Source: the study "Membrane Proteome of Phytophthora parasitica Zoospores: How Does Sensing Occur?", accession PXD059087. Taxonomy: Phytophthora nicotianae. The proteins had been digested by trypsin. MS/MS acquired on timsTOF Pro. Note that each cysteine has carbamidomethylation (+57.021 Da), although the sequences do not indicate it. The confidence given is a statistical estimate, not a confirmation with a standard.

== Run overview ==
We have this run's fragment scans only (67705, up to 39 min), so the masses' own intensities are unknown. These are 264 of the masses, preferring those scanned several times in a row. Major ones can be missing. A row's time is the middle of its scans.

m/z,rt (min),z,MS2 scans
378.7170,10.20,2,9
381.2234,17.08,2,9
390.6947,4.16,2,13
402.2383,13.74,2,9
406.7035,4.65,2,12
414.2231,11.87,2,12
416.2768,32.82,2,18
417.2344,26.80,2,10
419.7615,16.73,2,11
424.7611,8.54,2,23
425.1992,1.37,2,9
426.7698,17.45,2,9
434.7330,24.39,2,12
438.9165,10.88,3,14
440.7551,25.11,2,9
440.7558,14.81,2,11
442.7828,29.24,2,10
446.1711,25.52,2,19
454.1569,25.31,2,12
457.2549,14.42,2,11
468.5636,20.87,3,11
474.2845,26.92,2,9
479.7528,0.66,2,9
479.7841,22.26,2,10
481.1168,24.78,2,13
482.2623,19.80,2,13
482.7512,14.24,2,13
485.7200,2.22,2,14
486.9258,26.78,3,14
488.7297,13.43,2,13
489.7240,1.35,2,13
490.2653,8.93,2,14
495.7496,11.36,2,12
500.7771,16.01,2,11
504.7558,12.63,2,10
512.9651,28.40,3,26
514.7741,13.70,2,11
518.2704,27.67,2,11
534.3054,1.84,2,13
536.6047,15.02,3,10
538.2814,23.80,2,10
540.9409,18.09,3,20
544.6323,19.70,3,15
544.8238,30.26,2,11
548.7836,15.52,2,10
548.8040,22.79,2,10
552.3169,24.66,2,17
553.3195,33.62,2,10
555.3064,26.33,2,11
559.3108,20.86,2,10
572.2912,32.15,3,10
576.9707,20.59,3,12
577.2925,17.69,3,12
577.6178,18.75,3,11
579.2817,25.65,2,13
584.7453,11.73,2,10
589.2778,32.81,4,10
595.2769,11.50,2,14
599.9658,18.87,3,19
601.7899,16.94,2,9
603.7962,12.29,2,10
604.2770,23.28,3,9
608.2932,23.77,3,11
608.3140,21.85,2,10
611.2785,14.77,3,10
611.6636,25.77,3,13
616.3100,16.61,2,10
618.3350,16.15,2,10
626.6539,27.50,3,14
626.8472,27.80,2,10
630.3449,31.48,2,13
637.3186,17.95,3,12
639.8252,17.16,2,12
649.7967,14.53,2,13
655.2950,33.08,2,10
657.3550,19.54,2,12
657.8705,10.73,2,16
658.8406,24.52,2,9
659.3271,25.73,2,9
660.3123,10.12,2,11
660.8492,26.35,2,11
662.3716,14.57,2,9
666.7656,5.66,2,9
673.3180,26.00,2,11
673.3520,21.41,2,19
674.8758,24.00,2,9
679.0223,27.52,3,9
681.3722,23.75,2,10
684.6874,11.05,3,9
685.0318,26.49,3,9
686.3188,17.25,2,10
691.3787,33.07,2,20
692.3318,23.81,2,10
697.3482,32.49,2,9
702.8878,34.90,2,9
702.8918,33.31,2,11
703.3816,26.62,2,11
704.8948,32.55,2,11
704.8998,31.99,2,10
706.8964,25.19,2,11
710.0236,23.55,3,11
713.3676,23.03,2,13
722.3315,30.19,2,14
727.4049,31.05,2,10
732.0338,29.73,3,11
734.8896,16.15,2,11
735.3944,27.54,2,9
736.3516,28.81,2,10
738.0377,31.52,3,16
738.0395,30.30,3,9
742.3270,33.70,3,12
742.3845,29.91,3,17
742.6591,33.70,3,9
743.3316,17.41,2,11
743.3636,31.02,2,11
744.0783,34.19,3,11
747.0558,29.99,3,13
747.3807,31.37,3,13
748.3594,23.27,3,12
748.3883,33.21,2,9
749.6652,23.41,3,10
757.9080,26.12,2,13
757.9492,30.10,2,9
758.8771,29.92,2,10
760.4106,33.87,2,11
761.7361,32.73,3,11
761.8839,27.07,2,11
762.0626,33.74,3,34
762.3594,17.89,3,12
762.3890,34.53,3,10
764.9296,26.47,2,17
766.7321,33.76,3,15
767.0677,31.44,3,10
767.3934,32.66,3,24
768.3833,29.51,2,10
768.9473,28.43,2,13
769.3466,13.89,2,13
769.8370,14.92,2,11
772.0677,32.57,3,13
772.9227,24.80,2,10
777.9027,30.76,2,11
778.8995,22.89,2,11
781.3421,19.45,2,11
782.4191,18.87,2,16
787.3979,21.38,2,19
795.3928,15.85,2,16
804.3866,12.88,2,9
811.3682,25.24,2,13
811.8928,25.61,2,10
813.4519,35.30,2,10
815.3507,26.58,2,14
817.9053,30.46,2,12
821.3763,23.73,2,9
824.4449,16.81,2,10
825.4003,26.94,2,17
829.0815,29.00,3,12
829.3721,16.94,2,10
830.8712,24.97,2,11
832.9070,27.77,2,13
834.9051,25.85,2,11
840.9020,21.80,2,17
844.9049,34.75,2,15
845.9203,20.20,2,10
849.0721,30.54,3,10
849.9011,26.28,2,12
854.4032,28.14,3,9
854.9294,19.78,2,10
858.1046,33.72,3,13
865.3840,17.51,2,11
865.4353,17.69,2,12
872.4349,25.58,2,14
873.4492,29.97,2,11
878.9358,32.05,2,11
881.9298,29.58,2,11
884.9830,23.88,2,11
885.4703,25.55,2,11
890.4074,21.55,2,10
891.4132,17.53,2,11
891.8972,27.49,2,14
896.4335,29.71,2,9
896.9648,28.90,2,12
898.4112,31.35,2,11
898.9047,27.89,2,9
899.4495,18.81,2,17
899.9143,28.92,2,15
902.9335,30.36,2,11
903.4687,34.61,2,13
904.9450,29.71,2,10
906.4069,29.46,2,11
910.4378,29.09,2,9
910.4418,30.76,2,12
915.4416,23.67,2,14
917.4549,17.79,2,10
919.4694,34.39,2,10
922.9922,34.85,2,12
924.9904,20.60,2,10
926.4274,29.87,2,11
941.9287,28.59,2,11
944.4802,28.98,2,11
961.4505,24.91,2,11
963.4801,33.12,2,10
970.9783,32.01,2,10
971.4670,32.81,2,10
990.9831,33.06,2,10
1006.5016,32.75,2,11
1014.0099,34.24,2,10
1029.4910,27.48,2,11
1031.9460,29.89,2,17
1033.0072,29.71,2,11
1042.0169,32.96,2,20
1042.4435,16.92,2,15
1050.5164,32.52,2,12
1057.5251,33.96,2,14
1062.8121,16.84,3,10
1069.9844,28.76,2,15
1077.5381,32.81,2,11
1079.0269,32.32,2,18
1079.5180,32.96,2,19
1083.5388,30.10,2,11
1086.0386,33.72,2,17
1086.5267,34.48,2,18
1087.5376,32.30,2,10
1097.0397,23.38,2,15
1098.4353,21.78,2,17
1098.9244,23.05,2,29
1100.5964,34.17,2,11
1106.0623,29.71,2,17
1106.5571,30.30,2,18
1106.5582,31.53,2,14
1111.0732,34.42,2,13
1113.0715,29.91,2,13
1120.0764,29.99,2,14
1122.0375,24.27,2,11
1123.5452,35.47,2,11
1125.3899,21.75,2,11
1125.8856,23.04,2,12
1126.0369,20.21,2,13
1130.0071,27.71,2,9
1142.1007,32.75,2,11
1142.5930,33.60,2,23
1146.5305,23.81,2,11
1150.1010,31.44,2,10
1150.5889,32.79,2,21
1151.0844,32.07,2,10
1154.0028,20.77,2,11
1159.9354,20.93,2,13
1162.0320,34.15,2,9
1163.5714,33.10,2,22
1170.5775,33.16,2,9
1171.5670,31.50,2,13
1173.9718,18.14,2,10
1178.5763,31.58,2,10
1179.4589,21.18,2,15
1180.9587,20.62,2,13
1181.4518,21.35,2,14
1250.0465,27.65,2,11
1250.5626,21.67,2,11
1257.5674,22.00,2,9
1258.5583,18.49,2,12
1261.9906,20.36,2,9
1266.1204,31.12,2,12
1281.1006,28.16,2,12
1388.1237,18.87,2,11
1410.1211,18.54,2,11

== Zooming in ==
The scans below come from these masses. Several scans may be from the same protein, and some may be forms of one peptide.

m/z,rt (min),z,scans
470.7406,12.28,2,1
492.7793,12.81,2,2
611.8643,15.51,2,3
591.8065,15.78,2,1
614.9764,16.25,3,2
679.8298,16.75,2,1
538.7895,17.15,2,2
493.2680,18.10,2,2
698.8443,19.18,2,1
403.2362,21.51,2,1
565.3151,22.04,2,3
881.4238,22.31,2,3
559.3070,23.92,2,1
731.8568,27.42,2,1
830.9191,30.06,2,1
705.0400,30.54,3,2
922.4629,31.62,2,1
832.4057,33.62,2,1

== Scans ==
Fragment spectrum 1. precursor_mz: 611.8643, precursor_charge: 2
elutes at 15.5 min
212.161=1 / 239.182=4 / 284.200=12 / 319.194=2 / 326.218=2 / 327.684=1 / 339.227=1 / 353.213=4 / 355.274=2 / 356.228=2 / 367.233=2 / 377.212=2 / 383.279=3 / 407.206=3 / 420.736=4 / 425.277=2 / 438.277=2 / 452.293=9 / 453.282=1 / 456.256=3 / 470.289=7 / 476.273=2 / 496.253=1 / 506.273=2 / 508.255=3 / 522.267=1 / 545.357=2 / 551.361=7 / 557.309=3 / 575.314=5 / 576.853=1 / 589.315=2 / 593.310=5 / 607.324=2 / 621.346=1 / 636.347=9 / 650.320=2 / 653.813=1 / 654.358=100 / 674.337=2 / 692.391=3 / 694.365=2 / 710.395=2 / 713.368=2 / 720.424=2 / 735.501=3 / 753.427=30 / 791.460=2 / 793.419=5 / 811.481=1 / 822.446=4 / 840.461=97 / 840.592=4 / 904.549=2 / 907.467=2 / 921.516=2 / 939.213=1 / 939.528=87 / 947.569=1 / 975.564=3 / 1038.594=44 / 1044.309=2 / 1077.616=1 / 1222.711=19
Best hit: ALVVSVPTHATK [0.99]
Explained peaks: [(654.358, "y6"), (840.461, "y8"), (939.528, "y9"), (1038.594, "y10"), (753.427, "y7"), (1222.711, "precursor"), (284.200, "b3"), (452.293, "b5-H2O"), (636.347, "y6-H2O"), (551.361, "b6-H2O"), (470.289, "b5"), (420.736, "y8^2"), (822.446, "y8-H2O"), (407.206, "internal PTHA"), (456.256, "y4"), (975.564, "b10"), (508.255, "internal PTHAT"), (557.309, "y5"), (921.516, "y9-H2O"), (377.212, "y7^2"), (319.194, "y3"), (947.569, "a10"), (327.684, "y6^2")]

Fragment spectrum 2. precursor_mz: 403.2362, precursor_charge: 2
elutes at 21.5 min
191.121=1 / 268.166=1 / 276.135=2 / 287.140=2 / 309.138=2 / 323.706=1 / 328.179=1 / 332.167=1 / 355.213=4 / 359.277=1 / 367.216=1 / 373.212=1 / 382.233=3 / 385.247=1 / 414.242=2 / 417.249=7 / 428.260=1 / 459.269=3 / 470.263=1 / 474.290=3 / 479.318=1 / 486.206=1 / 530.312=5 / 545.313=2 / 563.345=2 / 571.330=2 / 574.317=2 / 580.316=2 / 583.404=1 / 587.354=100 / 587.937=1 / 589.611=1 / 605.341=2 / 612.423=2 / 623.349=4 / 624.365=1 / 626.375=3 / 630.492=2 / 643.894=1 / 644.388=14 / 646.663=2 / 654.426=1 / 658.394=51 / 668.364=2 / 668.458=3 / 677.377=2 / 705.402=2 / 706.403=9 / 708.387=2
Best hit: not identified

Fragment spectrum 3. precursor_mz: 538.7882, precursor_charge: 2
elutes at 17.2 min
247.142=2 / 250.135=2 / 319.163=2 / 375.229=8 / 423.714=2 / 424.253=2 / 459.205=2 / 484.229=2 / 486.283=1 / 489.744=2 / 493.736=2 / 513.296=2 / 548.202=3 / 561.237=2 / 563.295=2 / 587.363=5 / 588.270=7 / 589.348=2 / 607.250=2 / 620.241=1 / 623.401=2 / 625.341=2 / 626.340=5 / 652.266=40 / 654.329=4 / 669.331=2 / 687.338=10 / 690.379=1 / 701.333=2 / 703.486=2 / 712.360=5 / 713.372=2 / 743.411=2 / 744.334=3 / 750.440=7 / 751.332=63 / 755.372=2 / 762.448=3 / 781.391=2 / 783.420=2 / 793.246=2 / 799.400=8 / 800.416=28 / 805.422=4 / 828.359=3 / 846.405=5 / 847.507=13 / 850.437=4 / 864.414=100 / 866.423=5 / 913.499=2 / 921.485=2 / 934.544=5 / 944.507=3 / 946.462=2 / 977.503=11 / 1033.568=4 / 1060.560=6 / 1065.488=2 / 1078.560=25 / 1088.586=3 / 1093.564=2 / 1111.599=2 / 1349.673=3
Best hit: VILVDAM[+15.9949]DGK [0.99]
Explained peaks: [(864.414, "y8"), (751.332, "y7"), (652.266, "y6"), (800.416, "y8-CH4SO"), (977.503, "y9"), (687.338, "y7-CH4SO"), (588.270, "y6-CH4SO"), (846.405, "y8-H2O"), (319.163, "y3"), (913.499, "y9-CH4SO")]

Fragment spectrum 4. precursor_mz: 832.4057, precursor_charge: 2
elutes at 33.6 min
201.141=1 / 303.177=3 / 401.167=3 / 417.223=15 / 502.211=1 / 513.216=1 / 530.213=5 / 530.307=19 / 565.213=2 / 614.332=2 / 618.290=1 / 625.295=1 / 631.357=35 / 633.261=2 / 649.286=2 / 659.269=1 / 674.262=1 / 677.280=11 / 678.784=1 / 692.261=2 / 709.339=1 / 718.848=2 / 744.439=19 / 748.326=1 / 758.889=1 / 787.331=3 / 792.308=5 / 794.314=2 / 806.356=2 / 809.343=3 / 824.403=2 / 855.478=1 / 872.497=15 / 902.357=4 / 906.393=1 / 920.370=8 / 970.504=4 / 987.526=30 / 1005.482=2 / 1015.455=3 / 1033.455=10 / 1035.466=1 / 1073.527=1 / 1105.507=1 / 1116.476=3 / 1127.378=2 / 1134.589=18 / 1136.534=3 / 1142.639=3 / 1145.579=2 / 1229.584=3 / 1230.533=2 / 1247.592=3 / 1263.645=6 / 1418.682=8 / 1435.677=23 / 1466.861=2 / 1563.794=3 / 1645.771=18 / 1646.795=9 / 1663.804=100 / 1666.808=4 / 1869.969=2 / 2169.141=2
Best hit: DIGDEFDQLTLNQR [0.99]
Explained peaks: [(1663.804, "precursor"), (631.357, "y5"), (987.526, "y8"), (1435.677, "y12"), (744.439, "y6"), (530.307, "y4"), (1134.589, "y9"), (872.497, "y7"), (417.223, "y3"), (677.280, "b6"), (1033.455, "b9"), (920.370, "b8"), (1418.682, "y12-NH3"), (1263.645, "y10"), (530.213, "b5"), (792.308, "b7"), (902.357, "b8-H2O"), (970.504, "y8-NH3"), (1015.455, "b9-H2O"), (1116.476, "b10-H2O"), (303.177, "y2"), (401.167, "b4"), (1247.592, "b11"), (1229.584, "b11-H2O"), (649.286, "a6"), (614.332, "y5-NH3"), (855.478, "y7-NH3"), (709.339, "y12-H2O^2"), (659.269, "b6-H2O")]

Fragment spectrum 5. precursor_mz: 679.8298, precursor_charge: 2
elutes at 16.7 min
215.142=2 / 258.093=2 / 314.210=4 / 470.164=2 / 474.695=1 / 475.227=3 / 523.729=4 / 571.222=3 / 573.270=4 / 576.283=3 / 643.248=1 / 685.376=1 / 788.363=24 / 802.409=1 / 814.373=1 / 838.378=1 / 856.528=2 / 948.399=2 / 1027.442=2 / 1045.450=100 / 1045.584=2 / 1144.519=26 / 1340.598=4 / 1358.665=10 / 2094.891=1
Best hit: TIVPCPDTPACK [0.99]
Explained peaks: [(1045.450, "y9"), (1144.519, "y10"), (788.363, "y7"), (314.210, "b3"), (576.283, "y5"), (571.222, "internal PCPDT"), (258.093, "internal PC"), (948.399, "y8"), (215.142, "b2"), (1027.442, "y9-H2O"), (474.695, "y8^2")]

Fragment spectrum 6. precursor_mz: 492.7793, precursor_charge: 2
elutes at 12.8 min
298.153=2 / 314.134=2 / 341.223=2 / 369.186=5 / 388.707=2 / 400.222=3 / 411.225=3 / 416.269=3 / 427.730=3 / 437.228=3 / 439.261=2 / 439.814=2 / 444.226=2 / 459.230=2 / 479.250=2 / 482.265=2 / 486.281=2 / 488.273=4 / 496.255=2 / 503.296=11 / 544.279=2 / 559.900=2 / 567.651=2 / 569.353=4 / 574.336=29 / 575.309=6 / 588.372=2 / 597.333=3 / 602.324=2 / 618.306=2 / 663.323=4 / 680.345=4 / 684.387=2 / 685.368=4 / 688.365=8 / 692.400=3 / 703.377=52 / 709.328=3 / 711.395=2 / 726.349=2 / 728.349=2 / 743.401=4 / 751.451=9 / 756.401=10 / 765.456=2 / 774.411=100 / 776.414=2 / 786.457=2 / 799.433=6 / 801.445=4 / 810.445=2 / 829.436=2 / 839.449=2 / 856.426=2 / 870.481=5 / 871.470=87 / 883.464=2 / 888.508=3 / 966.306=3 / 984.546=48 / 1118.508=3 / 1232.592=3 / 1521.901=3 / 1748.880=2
Best hit: LPAEASGAIR [0.99]
Explained peaks: [(774.411, "y8"), (871.470, "y9"), (703.377, "y7"), (574.336, "y6"), (503.296, "y5"), (756.401, "y8-H2O"), (685.368, "y7-H2O"), (411.225, "b4"), (416.269, "y4"), (427.730, "y9-NH3^2"), (482.265, "b5"), (810.445, "b9")]

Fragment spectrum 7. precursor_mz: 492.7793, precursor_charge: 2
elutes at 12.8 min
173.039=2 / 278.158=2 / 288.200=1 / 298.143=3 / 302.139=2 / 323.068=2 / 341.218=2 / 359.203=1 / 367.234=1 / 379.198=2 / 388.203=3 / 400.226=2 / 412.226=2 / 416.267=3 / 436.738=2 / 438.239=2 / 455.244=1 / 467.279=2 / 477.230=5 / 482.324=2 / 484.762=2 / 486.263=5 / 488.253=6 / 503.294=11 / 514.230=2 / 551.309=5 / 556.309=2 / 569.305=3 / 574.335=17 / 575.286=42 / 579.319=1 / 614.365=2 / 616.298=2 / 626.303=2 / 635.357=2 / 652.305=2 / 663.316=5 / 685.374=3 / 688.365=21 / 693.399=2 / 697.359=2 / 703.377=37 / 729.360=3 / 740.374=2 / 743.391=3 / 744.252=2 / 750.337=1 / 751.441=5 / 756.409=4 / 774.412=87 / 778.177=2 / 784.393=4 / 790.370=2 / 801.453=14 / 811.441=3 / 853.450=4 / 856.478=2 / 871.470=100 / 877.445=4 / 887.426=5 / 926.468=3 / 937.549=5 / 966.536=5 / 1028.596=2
Same precursor as scan 6 and at about the same time. Recurring here: scan 6's y4, y5, y6, y7, y8 and y9.
Best hit: LPAEASGAIR [0.99]
Explained peaks: [(871.470, "y9"), (774.412, "y8"), (703.377, "y7"), (574.335, "y6"), (503.294, "y5"), (486.263, "y5-NH3"), (853.450, "y9-H2O"), (756.409, "y8-H2O"), (685.374, "y7-H2O"), (298.143, "internal PAE"), (416.267, "y4"), (569.305, "b6"), (697.359, "b8"), (379.198, "y8-NH3^2"), (626.303, "b7"), (288.200, "y2")]

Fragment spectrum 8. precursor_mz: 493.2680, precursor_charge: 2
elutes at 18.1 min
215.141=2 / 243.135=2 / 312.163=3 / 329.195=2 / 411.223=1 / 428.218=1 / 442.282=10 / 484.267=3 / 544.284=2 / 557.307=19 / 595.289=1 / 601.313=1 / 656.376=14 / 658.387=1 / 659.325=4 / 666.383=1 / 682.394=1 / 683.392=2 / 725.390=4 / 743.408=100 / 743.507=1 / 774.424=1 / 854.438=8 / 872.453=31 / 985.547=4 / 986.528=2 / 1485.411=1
Best hit: LESVDLGPR [0.99]
Explained peaks: [(743.408, "y7"), (872.453, "y8"), (557.307, "y5"), (656.376, "y6"), (442.282, "y4"), (854.438, "y8-H2O"), (484.267, "precursor-H2O^2"), (215.141, "a2"), (243.135, "b2"), (329.195, "y3"), (428.218, "y8-NH3^2"), (411.223, "b4-H2O")]

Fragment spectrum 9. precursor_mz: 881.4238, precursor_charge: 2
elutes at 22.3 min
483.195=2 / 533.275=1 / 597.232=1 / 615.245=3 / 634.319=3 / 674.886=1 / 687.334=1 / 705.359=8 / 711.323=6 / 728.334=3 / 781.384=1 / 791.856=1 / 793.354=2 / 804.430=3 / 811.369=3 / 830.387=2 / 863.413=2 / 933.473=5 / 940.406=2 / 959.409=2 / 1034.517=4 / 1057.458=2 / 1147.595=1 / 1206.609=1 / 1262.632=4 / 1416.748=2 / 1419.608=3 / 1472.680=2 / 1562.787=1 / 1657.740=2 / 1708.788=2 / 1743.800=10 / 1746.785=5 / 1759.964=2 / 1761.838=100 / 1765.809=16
Best hit: EANGQDLTEVATGSVDR [0.99]
Explained peaks: [(1761.838, "precursor"), (705.359, "y7"), (933.473, "y9"), (1262.632, "y12"), (1034.517, "y10"), (634.319, "y6"), (804.430, "y8"), (811.369, "b8-H2O"), (615.245, "b6"), (728.334, "b7"), (1472.680, "b15"), (940.406, "b9-H2O"), (483.195, "b5-NH3"), (1147.595, "y11"), (781.384, "y15^2"), (533.275, "y5"), (687.334, "y7-H2O"), (597.232, "b6-H2O")]

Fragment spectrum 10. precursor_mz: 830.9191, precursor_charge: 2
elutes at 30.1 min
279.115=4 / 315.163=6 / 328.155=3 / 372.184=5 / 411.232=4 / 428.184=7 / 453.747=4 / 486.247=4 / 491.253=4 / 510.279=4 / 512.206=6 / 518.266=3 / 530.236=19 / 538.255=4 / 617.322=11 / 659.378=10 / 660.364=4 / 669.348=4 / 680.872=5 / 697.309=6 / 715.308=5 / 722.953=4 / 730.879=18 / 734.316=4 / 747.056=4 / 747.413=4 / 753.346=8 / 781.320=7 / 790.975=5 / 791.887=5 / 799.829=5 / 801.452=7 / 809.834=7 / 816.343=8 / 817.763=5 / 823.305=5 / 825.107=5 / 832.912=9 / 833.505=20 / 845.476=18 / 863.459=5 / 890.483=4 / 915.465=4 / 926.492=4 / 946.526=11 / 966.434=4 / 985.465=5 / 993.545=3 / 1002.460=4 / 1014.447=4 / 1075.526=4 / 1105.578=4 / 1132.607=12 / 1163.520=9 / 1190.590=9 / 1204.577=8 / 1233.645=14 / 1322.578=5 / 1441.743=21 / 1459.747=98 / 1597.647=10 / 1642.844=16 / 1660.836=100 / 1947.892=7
Best hit: SNPETWTSVGQDVLK [0.90]
Explained peaks: [(1660.836, "precursor"), (1459.747, "y13"), (1441.743, "y13-H2O"), (845.476, "y8"), (1233.645, "y11"), (1132.607, "y10"), (946.526, "y9"), (617.322, "y11^2"), (659.378, "y6"), (816.343, "b7"), (428.184, "b4"), (512.206, "b5-NH3"), (715.308, "b6"), (1002.460, "b9")]

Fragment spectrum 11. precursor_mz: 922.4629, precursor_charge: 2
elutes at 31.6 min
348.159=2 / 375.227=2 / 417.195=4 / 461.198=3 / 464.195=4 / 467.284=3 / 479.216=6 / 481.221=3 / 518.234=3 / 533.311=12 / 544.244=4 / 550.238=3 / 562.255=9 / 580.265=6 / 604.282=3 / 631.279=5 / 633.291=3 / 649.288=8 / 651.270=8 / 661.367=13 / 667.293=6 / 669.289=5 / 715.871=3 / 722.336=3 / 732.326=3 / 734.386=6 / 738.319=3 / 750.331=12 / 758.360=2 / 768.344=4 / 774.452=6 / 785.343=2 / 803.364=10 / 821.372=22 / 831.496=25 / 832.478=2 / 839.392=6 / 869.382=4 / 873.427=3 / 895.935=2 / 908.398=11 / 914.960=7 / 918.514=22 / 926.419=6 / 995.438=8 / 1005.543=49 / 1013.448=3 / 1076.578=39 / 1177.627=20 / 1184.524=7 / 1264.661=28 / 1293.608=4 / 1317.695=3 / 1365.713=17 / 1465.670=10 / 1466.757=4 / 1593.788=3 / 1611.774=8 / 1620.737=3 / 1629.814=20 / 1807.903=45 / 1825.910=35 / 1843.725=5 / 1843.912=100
Best hit: VDYTTSTASSGLQWLSK [0.99]
Explained peaks: [(1843.912, "precursor"), (1005.543, "y9"), (1076.578, "y10"), (1264.661, "y12"), (918.514, "y8"), (821.372, "b8-H2O"), (1629.814, "y15"), (1177.627, "y11"), (1365.713, "y13"), (661.367, "y5"), (533.311, "y4"), (750.331, "b7-H2O"), (908.398, "b9-H2O"), (562.255, "b5-H2O"), (649.288, "b6-H2O"), (995.438, "b10-H2O"), (479.216, "b4"), (774.452, "y6"), (667.293, "b6"), (580.265, "b5"), (926.419, "b9"), (768.344, "b7"), (1466.757, "y14"), (1293.608, "b13-H2O"), (1013.448, "b10")]

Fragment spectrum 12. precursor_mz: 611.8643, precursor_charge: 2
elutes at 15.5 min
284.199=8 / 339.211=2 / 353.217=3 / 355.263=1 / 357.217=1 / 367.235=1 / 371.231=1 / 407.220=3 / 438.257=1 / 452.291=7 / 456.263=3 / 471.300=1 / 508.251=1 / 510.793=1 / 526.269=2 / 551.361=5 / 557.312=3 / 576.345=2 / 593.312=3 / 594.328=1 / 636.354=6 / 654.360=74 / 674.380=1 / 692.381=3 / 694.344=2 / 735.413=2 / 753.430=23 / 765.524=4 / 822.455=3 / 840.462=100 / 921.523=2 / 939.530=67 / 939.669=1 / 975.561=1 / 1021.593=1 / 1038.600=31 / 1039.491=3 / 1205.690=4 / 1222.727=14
The same precursor as scan 1 and at about the same time. The peaks in common include that scan's b10, y4, y5, y6, y7, y8, y9 and y10.
Best hit: ALVVSVPTHATK [0.99]
Explained peaks: [(840.462, "y8"), (654.360, "y6"), (939.530, "y9"), (1038.600, "y10"), (753.430, "y7"), (1222.727, "precursor"), (284.199, "b3"), (452.291, "b5-H2O"), (636.354, "y6-H2O"), (551.361, "b6-H2O"), (456.263, "y4"), (822.455, "y8-H2O"), (557.312, "y5"), (576.345, "y11^2"), (921.523, "y9-H2O"), (735.413, "y7-H2O"), (508.251, "internal PTHAT"), (510.793, "y10-H2O^2"), (975.561, "b10")]

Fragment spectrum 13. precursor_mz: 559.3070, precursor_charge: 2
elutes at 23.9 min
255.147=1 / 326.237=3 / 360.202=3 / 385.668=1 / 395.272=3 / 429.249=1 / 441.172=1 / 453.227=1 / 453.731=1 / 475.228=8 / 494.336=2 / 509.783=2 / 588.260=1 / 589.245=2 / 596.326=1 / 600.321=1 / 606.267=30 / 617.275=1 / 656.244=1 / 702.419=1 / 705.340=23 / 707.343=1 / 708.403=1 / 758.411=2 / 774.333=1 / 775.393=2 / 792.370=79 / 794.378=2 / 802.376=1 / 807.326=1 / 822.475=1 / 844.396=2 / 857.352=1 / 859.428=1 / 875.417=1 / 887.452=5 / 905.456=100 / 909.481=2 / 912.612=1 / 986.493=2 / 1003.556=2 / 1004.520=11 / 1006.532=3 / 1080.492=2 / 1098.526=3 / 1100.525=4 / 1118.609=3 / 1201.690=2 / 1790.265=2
Best hit: IVISVMDGQR [0.99]
Explained peaks: [(905.456, "y8"), (792.370, "y7"), (606.267, "y5"), (705.340, "y6"), (1004.520, "y9"), (475.228, "y4"), (887.452, "y8-H2O"), (360.202, "y3"), (395.272, "b4-H2O"), (986.493, "y9-H2O"), (494.336, "b5-H2O"), (758.411, "b7"), (589.245, "y5-NH3"), (588.260, "y5-H2O"), (453.227, "y8^2")]

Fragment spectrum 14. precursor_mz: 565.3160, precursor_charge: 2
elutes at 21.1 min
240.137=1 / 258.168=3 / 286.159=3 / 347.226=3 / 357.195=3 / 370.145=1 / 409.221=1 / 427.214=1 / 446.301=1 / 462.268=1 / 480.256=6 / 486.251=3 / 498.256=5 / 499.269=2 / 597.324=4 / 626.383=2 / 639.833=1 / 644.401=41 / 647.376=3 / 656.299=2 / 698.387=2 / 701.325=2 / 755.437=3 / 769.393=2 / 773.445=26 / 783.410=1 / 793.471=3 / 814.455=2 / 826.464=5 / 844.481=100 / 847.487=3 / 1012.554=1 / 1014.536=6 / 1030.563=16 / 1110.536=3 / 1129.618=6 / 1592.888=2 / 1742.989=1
Best hit: VWAEPTVVTK [0.99]
Explained peaks: [(844.481, "y8"), (644.401, "y6"), (773.445, "y7"), (1030.563, "y9"), (826.464, "y8-H2O"), (286.159, "b2"), (755.437, "y7-H2O"), (357.195, "b3"), (347.226, "y3"), (626.383, "y6-H2O"), (783.410, "b7"), (1012.554, "y9-H2O"), (446.301, "y4")]

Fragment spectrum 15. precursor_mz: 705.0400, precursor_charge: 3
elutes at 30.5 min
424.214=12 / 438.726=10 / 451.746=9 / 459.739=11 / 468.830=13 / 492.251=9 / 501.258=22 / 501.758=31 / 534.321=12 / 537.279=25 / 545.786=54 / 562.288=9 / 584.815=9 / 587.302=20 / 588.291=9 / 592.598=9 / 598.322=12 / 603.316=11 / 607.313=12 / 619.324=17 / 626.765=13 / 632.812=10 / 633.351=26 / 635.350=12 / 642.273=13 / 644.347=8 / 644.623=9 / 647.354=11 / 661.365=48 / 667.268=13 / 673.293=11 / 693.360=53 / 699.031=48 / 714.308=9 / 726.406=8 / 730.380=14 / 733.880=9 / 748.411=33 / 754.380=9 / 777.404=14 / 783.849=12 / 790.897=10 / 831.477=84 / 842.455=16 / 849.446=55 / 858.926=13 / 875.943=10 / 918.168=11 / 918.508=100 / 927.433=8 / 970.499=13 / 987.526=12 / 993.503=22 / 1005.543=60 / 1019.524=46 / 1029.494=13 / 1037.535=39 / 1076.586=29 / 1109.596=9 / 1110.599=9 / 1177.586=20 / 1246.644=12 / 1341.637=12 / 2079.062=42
Relative to scan 11, this peptide measures about 269.19 Da heavier. The peaks in common include scan 11's y5, y8, y9 and y10. Moved by the same mass: scan 11's b4 to 748.411 (b6 here), b5 to 849.446 (b7 here), b7 to 1037.535 (b9 here).
Best hit: IRVDYTTSTASSGLQWLSK [0.99]
Explained peaks: [(918.508, "y8"), (831.477, "y7"), (1005.543, "y9"), (849.446, "b7"), (545.786, "b10-H2O^2"), (699.031, "precursor-H2O^3"), (661.365, "y5"), (1019.524, "b9-H2O"), (1037.535, "b9"), (748.411, "b6"), (1076.586, "y10"), (1177.586, "b11-H2O"), (730.380, "b6-H2O"), (987.526, "y9-H2O"), (1246.644, "y12-H2O"), (647.354, "b5"), (459.739, "b8-H2O^2"), (632.812, "b12-H2O^2"), (790.897, "b15^2"), (733.880, "y14^2"), (644.347, "y5-NH3")]

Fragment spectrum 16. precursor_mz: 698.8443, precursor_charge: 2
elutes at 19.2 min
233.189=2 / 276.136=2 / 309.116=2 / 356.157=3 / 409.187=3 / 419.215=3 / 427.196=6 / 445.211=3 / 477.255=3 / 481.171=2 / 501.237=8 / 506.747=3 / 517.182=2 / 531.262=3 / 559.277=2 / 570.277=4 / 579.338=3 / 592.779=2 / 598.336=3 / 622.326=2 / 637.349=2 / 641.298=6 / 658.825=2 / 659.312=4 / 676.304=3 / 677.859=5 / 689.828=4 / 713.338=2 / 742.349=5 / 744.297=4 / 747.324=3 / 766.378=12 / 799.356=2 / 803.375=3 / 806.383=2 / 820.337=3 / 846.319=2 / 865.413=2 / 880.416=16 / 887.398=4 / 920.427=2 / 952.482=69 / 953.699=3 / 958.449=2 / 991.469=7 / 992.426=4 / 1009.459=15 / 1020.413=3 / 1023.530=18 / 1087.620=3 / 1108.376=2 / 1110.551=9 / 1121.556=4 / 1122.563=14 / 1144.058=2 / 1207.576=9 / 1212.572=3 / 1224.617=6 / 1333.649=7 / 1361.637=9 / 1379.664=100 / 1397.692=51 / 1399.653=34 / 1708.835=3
Best hit: TANSAPITAEMYK [0.99]
Explained peaks: [(952.482, "y8"), (1023.530, "y9"), (1110.551, "y10"), (1207.576, "y11-NH3"), (427.196, "b5-H2O"), (641.298, "y5"), (1224.617, "y11"), (742.349, "y6"), (689.828, "precursor-H2O^2"), (419.215, "y7-H2O^2"), (445.211, "b5"), (356.157, "b4-H2O")]

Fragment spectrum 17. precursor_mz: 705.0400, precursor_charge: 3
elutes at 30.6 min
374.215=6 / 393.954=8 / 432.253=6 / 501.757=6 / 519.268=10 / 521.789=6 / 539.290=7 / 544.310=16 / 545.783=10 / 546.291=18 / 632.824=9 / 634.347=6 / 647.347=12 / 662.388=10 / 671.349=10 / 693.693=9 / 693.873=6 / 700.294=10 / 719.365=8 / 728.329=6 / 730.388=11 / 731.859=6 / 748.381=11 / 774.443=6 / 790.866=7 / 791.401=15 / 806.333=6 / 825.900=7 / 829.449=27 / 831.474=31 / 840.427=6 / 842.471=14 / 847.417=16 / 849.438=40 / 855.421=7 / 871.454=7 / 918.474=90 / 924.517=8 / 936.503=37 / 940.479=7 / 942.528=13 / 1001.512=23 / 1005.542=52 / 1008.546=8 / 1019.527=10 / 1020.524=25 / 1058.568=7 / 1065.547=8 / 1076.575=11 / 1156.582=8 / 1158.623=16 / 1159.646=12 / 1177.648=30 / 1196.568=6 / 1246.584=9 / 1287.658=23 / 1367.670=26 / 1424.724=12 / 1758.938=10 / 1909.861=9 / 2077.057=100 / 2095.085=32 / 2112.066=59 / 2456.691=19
The same precursor as scan 15 and at about the same time. Shared peaks include scan 15's b5, b7, y7, y9 and y10.
Best hit: IRVDYTTSTASSGLQWLSK [0.90]
Explained peaks: [(918.474, "b8-H2O"), (1005.542, "y9"), (849.438, "b7"), (831.474, "y7"), (647.347, "b5"), (730.388, "b6-H2O"), (1076.575, "y10"), (545.783, "b10-H2O^2"), (1019.527, "b9-H2O"), (519.268, "b9^2"), (632.824, "y12^2"), (1058.568, "y10-H2O"), (940.479, "b17^2"), (774.443, "y6")]

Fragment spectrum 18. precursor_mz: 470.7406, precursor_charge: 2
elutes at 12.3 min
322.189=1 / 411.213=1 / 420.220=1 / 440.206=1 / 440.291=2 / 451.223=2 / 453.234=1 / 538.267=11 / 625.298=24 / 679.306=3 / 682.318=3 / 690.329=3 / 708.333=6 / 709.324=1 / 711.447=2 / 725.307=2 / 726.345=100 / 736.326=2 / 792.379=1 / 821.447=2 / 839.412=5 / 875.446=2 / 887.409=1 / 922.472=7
Best hit: TLTSSEFR [0.99]
Explained peaks: [(726.345, "y6"), (625.298, "y5"), (538.267, "y4"), (708.333, "y6-H2O"), (451.223, "y3"), (411.213, "y7-H2O^2"), (420.220, "y7^2"), (709.324, "y6-NH3"), (322.189, "y2")]

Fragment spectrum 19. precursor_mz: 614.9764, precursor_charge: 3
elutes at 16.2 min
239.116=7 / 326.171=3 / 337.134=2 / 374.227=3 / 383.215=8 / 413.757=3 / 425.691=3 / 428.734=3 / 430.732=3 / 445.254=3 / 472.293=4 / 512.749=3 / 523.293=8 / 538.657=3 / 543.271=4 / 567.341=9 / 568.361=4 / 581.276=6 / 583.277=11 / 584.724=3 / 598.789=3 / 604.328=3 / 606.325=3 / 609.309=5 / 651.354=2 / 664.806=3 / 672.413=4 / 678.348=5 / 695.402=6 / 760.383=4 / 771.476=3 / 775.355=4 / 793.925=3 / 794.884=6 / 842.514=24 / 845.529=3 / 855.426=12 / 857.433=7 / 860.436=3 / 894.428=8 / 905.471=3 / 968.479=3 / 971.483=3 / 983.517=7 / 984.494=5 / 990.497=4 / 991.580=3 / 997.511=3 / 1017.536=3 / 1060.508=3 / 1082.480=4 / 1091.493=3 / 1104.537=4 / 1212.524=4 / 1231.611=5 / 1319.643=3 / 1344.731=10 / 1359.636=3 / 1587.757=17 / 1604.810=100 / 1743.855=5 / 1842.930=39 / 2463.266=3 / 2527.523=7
Best hit: THPYLFTQCQAIHAR [0.99]
Explained peaks: [(1604.810, "y13"), (1842.930, "precursor"), (855.426, "y7"), (567.341, "y5"), (383.215, "y3"), (239.116, "b2"), (695.402, "y6"), (609.309, "precursor-NH3^3"), (1231.611, "y10"), (860.436, "b7")]

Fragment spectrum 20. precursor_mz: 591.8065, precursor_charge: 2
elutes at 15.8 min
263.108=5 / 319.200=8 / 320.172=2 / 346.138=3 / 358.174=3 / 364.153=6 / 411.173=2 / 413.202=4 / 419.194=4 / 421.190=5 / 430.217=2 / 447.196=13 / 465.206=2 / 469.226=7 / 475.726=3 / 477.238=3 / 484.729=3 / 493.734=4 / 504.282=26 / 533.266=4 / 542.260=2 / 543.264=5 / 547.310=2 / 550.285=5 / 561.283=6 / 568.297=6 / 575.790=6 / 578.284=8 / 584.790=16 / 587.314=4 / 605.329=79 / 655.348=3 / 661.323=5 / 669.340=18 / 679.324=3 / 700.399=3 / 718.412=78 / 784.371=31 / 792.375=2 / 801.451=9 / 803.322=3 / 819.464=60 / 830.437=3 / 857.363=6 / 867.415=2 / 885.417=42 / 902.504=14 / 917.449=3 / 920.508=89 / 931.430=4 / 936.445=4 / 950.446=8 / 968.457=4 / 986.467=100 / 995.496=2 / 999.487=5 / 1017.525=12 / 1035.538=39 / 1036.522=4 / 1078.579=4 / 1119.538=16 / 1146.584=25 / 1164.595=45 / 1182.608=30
Best hit: FDTTLTGQATK [0.99]
Explained peaks: [(920.508, "y9"), (605.329, "y6"), (718.412, "y7"), (819.464, "y8"), (1035.538, "y10"), (1182.608, "precursor"), (504.282, "y5"), (902.504, "y9-H2O"), (447.196, "b4-H2O"), (1017.525, "y10-H2O"), (801.451, "y8-H2O"), (319.200, "y3"), (578.284, "b5"), (364.153, "b3"), (263.108, "b2"), (661.323, "b6-H2O"), (587.314, "y6-H2O"), (700.399, "y7-H2O"), (917.449, "b9-H2O"), (679.324, "b6"), (346.138, "b3-H2O"), (358.174, "internal TGQA"), (465.206, "b4")]

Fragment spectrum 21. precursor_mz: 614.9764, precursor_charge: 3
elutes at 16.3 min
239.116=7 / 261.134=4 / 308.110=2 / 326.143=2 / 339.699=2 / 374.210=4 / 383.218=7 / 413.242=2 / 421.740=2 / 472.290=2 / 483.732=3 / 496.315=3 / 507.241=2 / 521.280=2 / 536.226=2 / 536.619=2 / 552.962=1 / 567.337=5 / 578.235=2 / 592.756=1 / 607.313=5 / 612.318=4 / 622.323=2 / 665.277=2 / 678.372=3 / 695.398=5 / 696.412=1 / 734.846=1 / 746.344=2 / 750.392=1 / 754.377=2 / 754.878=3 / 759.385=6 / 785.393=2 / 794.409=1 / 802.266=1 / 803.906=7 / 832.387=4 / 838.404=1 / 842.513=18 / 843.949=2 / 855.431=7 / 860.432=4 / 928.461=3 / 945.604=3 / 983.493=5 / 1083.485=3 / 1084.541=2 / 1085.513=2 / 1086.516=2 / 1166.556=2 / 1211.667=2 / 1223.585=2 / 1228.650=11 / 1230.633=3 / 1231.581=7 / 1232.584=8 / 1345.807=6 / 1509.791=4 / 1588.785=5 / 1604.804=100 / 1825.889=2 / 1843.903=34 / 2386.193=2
The same precursor as scan 19 and at about the same time. The peaks in common include scan 19's b2, b7, y3, y5, y6, y7 and y13.
Best hit: THPYLFTQCQAIHAR [0.99]
Explained peaks: [(1604.804, "y13"), (383.218, "y3"), (239.116, "b2"), (855.431, "y7"), (759.385, "b6"), (695.398, "y6"), (983.493, "y8"), (567.337, "y5"), (860.432, "b7"), (374.210, "internal PYL"), (612.318, "b5"), (483.732, "y8-NH3^2"), (754.878, "y12^2 isotope"), (678.372, "y6-NH3"), (1084.541, "y9"), (622.323, "internal PYLFT"), (521.280, "internal PYLF"), (754.377, "y12^2"), (838.404, "y7-NH3")]

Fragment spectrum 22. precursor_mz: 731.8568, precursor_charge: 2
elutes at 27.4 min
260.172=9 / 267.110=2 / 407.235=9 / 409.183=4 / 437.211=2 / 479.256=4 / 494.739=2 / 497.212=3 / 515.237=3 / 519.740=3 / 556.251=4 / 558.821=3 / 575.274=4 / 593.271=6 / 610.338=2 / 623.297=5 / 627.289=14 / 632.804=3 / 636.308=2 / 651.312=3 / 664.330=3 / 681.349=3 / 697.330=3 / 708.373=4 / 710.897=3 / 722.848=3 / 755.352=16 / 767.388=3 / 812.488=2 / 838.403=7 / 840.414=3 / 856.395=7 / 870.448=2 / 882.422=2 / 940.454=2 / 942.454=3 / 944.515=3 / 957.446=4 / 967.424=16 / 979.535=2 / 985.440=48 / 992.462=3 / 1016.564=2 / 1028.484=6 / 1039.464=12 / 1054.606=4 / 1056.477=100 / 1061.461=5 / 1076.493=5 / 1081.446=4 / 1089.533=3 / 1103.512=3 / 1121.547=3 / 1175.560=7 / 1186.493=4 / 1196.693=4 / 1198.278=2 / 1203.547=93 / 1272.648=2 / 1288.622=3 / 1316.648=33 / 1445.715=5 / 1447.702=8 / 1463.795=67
Best hit: AAHEFAQTEAFLQ [0.99]
Explained peaks: [(1056.477, "b10"), (1203.547, "b11"), (985.440, "b9"), (1316.648, "b12"), (755.352, "b7"), (967.424, "b9-H2O"), (627.289, "b6"), (1039.464, "b10-NH3"), (407.235, "y3"), (856.395, "b8"), (593.271, "b11-H2O^2"), (1028.484, "a10"), (409.183, "b4"), (957.446, "a9"), (556.251, "b5"), (722.848, "precursor-H2O^2"), (519.740, "b10-H2O^2"), (267.110, "internal HE")]

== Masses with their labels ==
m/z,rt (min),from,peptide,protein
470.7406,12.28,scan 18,TLTSSEFR,Leukotriene A-4 hydrolase/aminopeptidase (W2L2J3)
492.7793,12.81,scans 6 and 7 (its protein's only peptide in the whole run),LPAEASGAIR,USP domain-containing protein (W2MA00) (rests on one peptide)
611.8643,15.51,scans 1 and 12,ALVVSVPTHATK,Leukotriene A-4 hydrolase/aminopeptidase (W2L2J3)
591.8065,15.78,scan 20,FDTTLTGQATK,Leukotriene A-4 hydrolase/aminopeptidase (W2L2J3)
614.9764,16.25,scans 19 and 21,THPYLFTQCQAIHAR,Leukotriene A-4 hydrolase/aminopeptidase (W2L2J3)
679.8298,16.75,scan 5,TIVPCPDTPACK,Leukotriene A-4 hydrolase/aminopeptidase (W2L2J3)
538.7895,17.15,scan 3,VILVDAM[+15.9949]DGK,Vesicle transport protein (W2JNR7)
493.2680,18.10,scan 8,LESVDLGPR,Leukotriene A-4 hydrolase/aminopeptidase (W2L2J3)
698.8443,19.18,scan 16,TANSAPITAEMYK,Myosin motor domain-containing protein (W2NBH6)
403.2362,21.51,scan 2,unassigned,-
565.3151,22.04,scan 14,VWAEPTVVTK,Leukotriene A-4 hydrolase/aminopeptidase (W2L2J3)
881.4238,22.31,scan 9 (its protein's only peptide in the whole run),EANGQDLTEVATGSVDR,Methyltransferase type 11 domain-containing protein (W2HRJ4) (rests on one peptide)
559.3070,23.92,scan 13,IVISVMDGQR,Myosin motor domain-containing protein (W2NBH6)
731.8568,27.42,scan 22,AAHEFAQTEAFLQ,Leukotriene A-4 hydrolase/aminopeptidase (W2L2J3)
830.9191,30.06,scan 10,SNPETWTSVGQDVLK,Leukotriene A-4 hydrolase/aminopeptidase (W2L2J3)
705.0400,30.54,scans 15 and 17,IRVDYTTSTASSGLQWLSK,Leukotriene A-4 hydrolase/aminopeptidase (W2L2J3)
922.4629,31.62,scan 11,VDYTTSTASSGLQWLSK,Leukotriene A-4 hydrolase/aminopeptidase (W2L2J3)
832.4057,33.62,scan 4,DIGDEFDQLTLNQR,Vesicle transport protein (W2JNR7)

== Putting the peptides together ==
- Scans 1, 5, 8, 10, 11, 12, 14, 15, 17, 18, 19, 20, 21 and 22: 11 peptides of Leukotriene A-4 hydrolase/aminopeptidase (L917_10554, W2L2J3). These scans cover residues 102-132, 139-165, 223-231, 234-256, 434-441, 476-486 and 495-509 of its 683 residues.
- Scans 3 and 4: 2 peptides of Vesicle transport protein (AM587_10012197, W2JNR7). These scans cover residues 107-120 and 247-256 of its 260 residues.
- Scans 13 and 16: 2 peptides of Myosin motor domain-containing protein (L914_09099, W2NBH6). These scans cover residues 1751-1760 and 1844-1856 of its 1885 residues.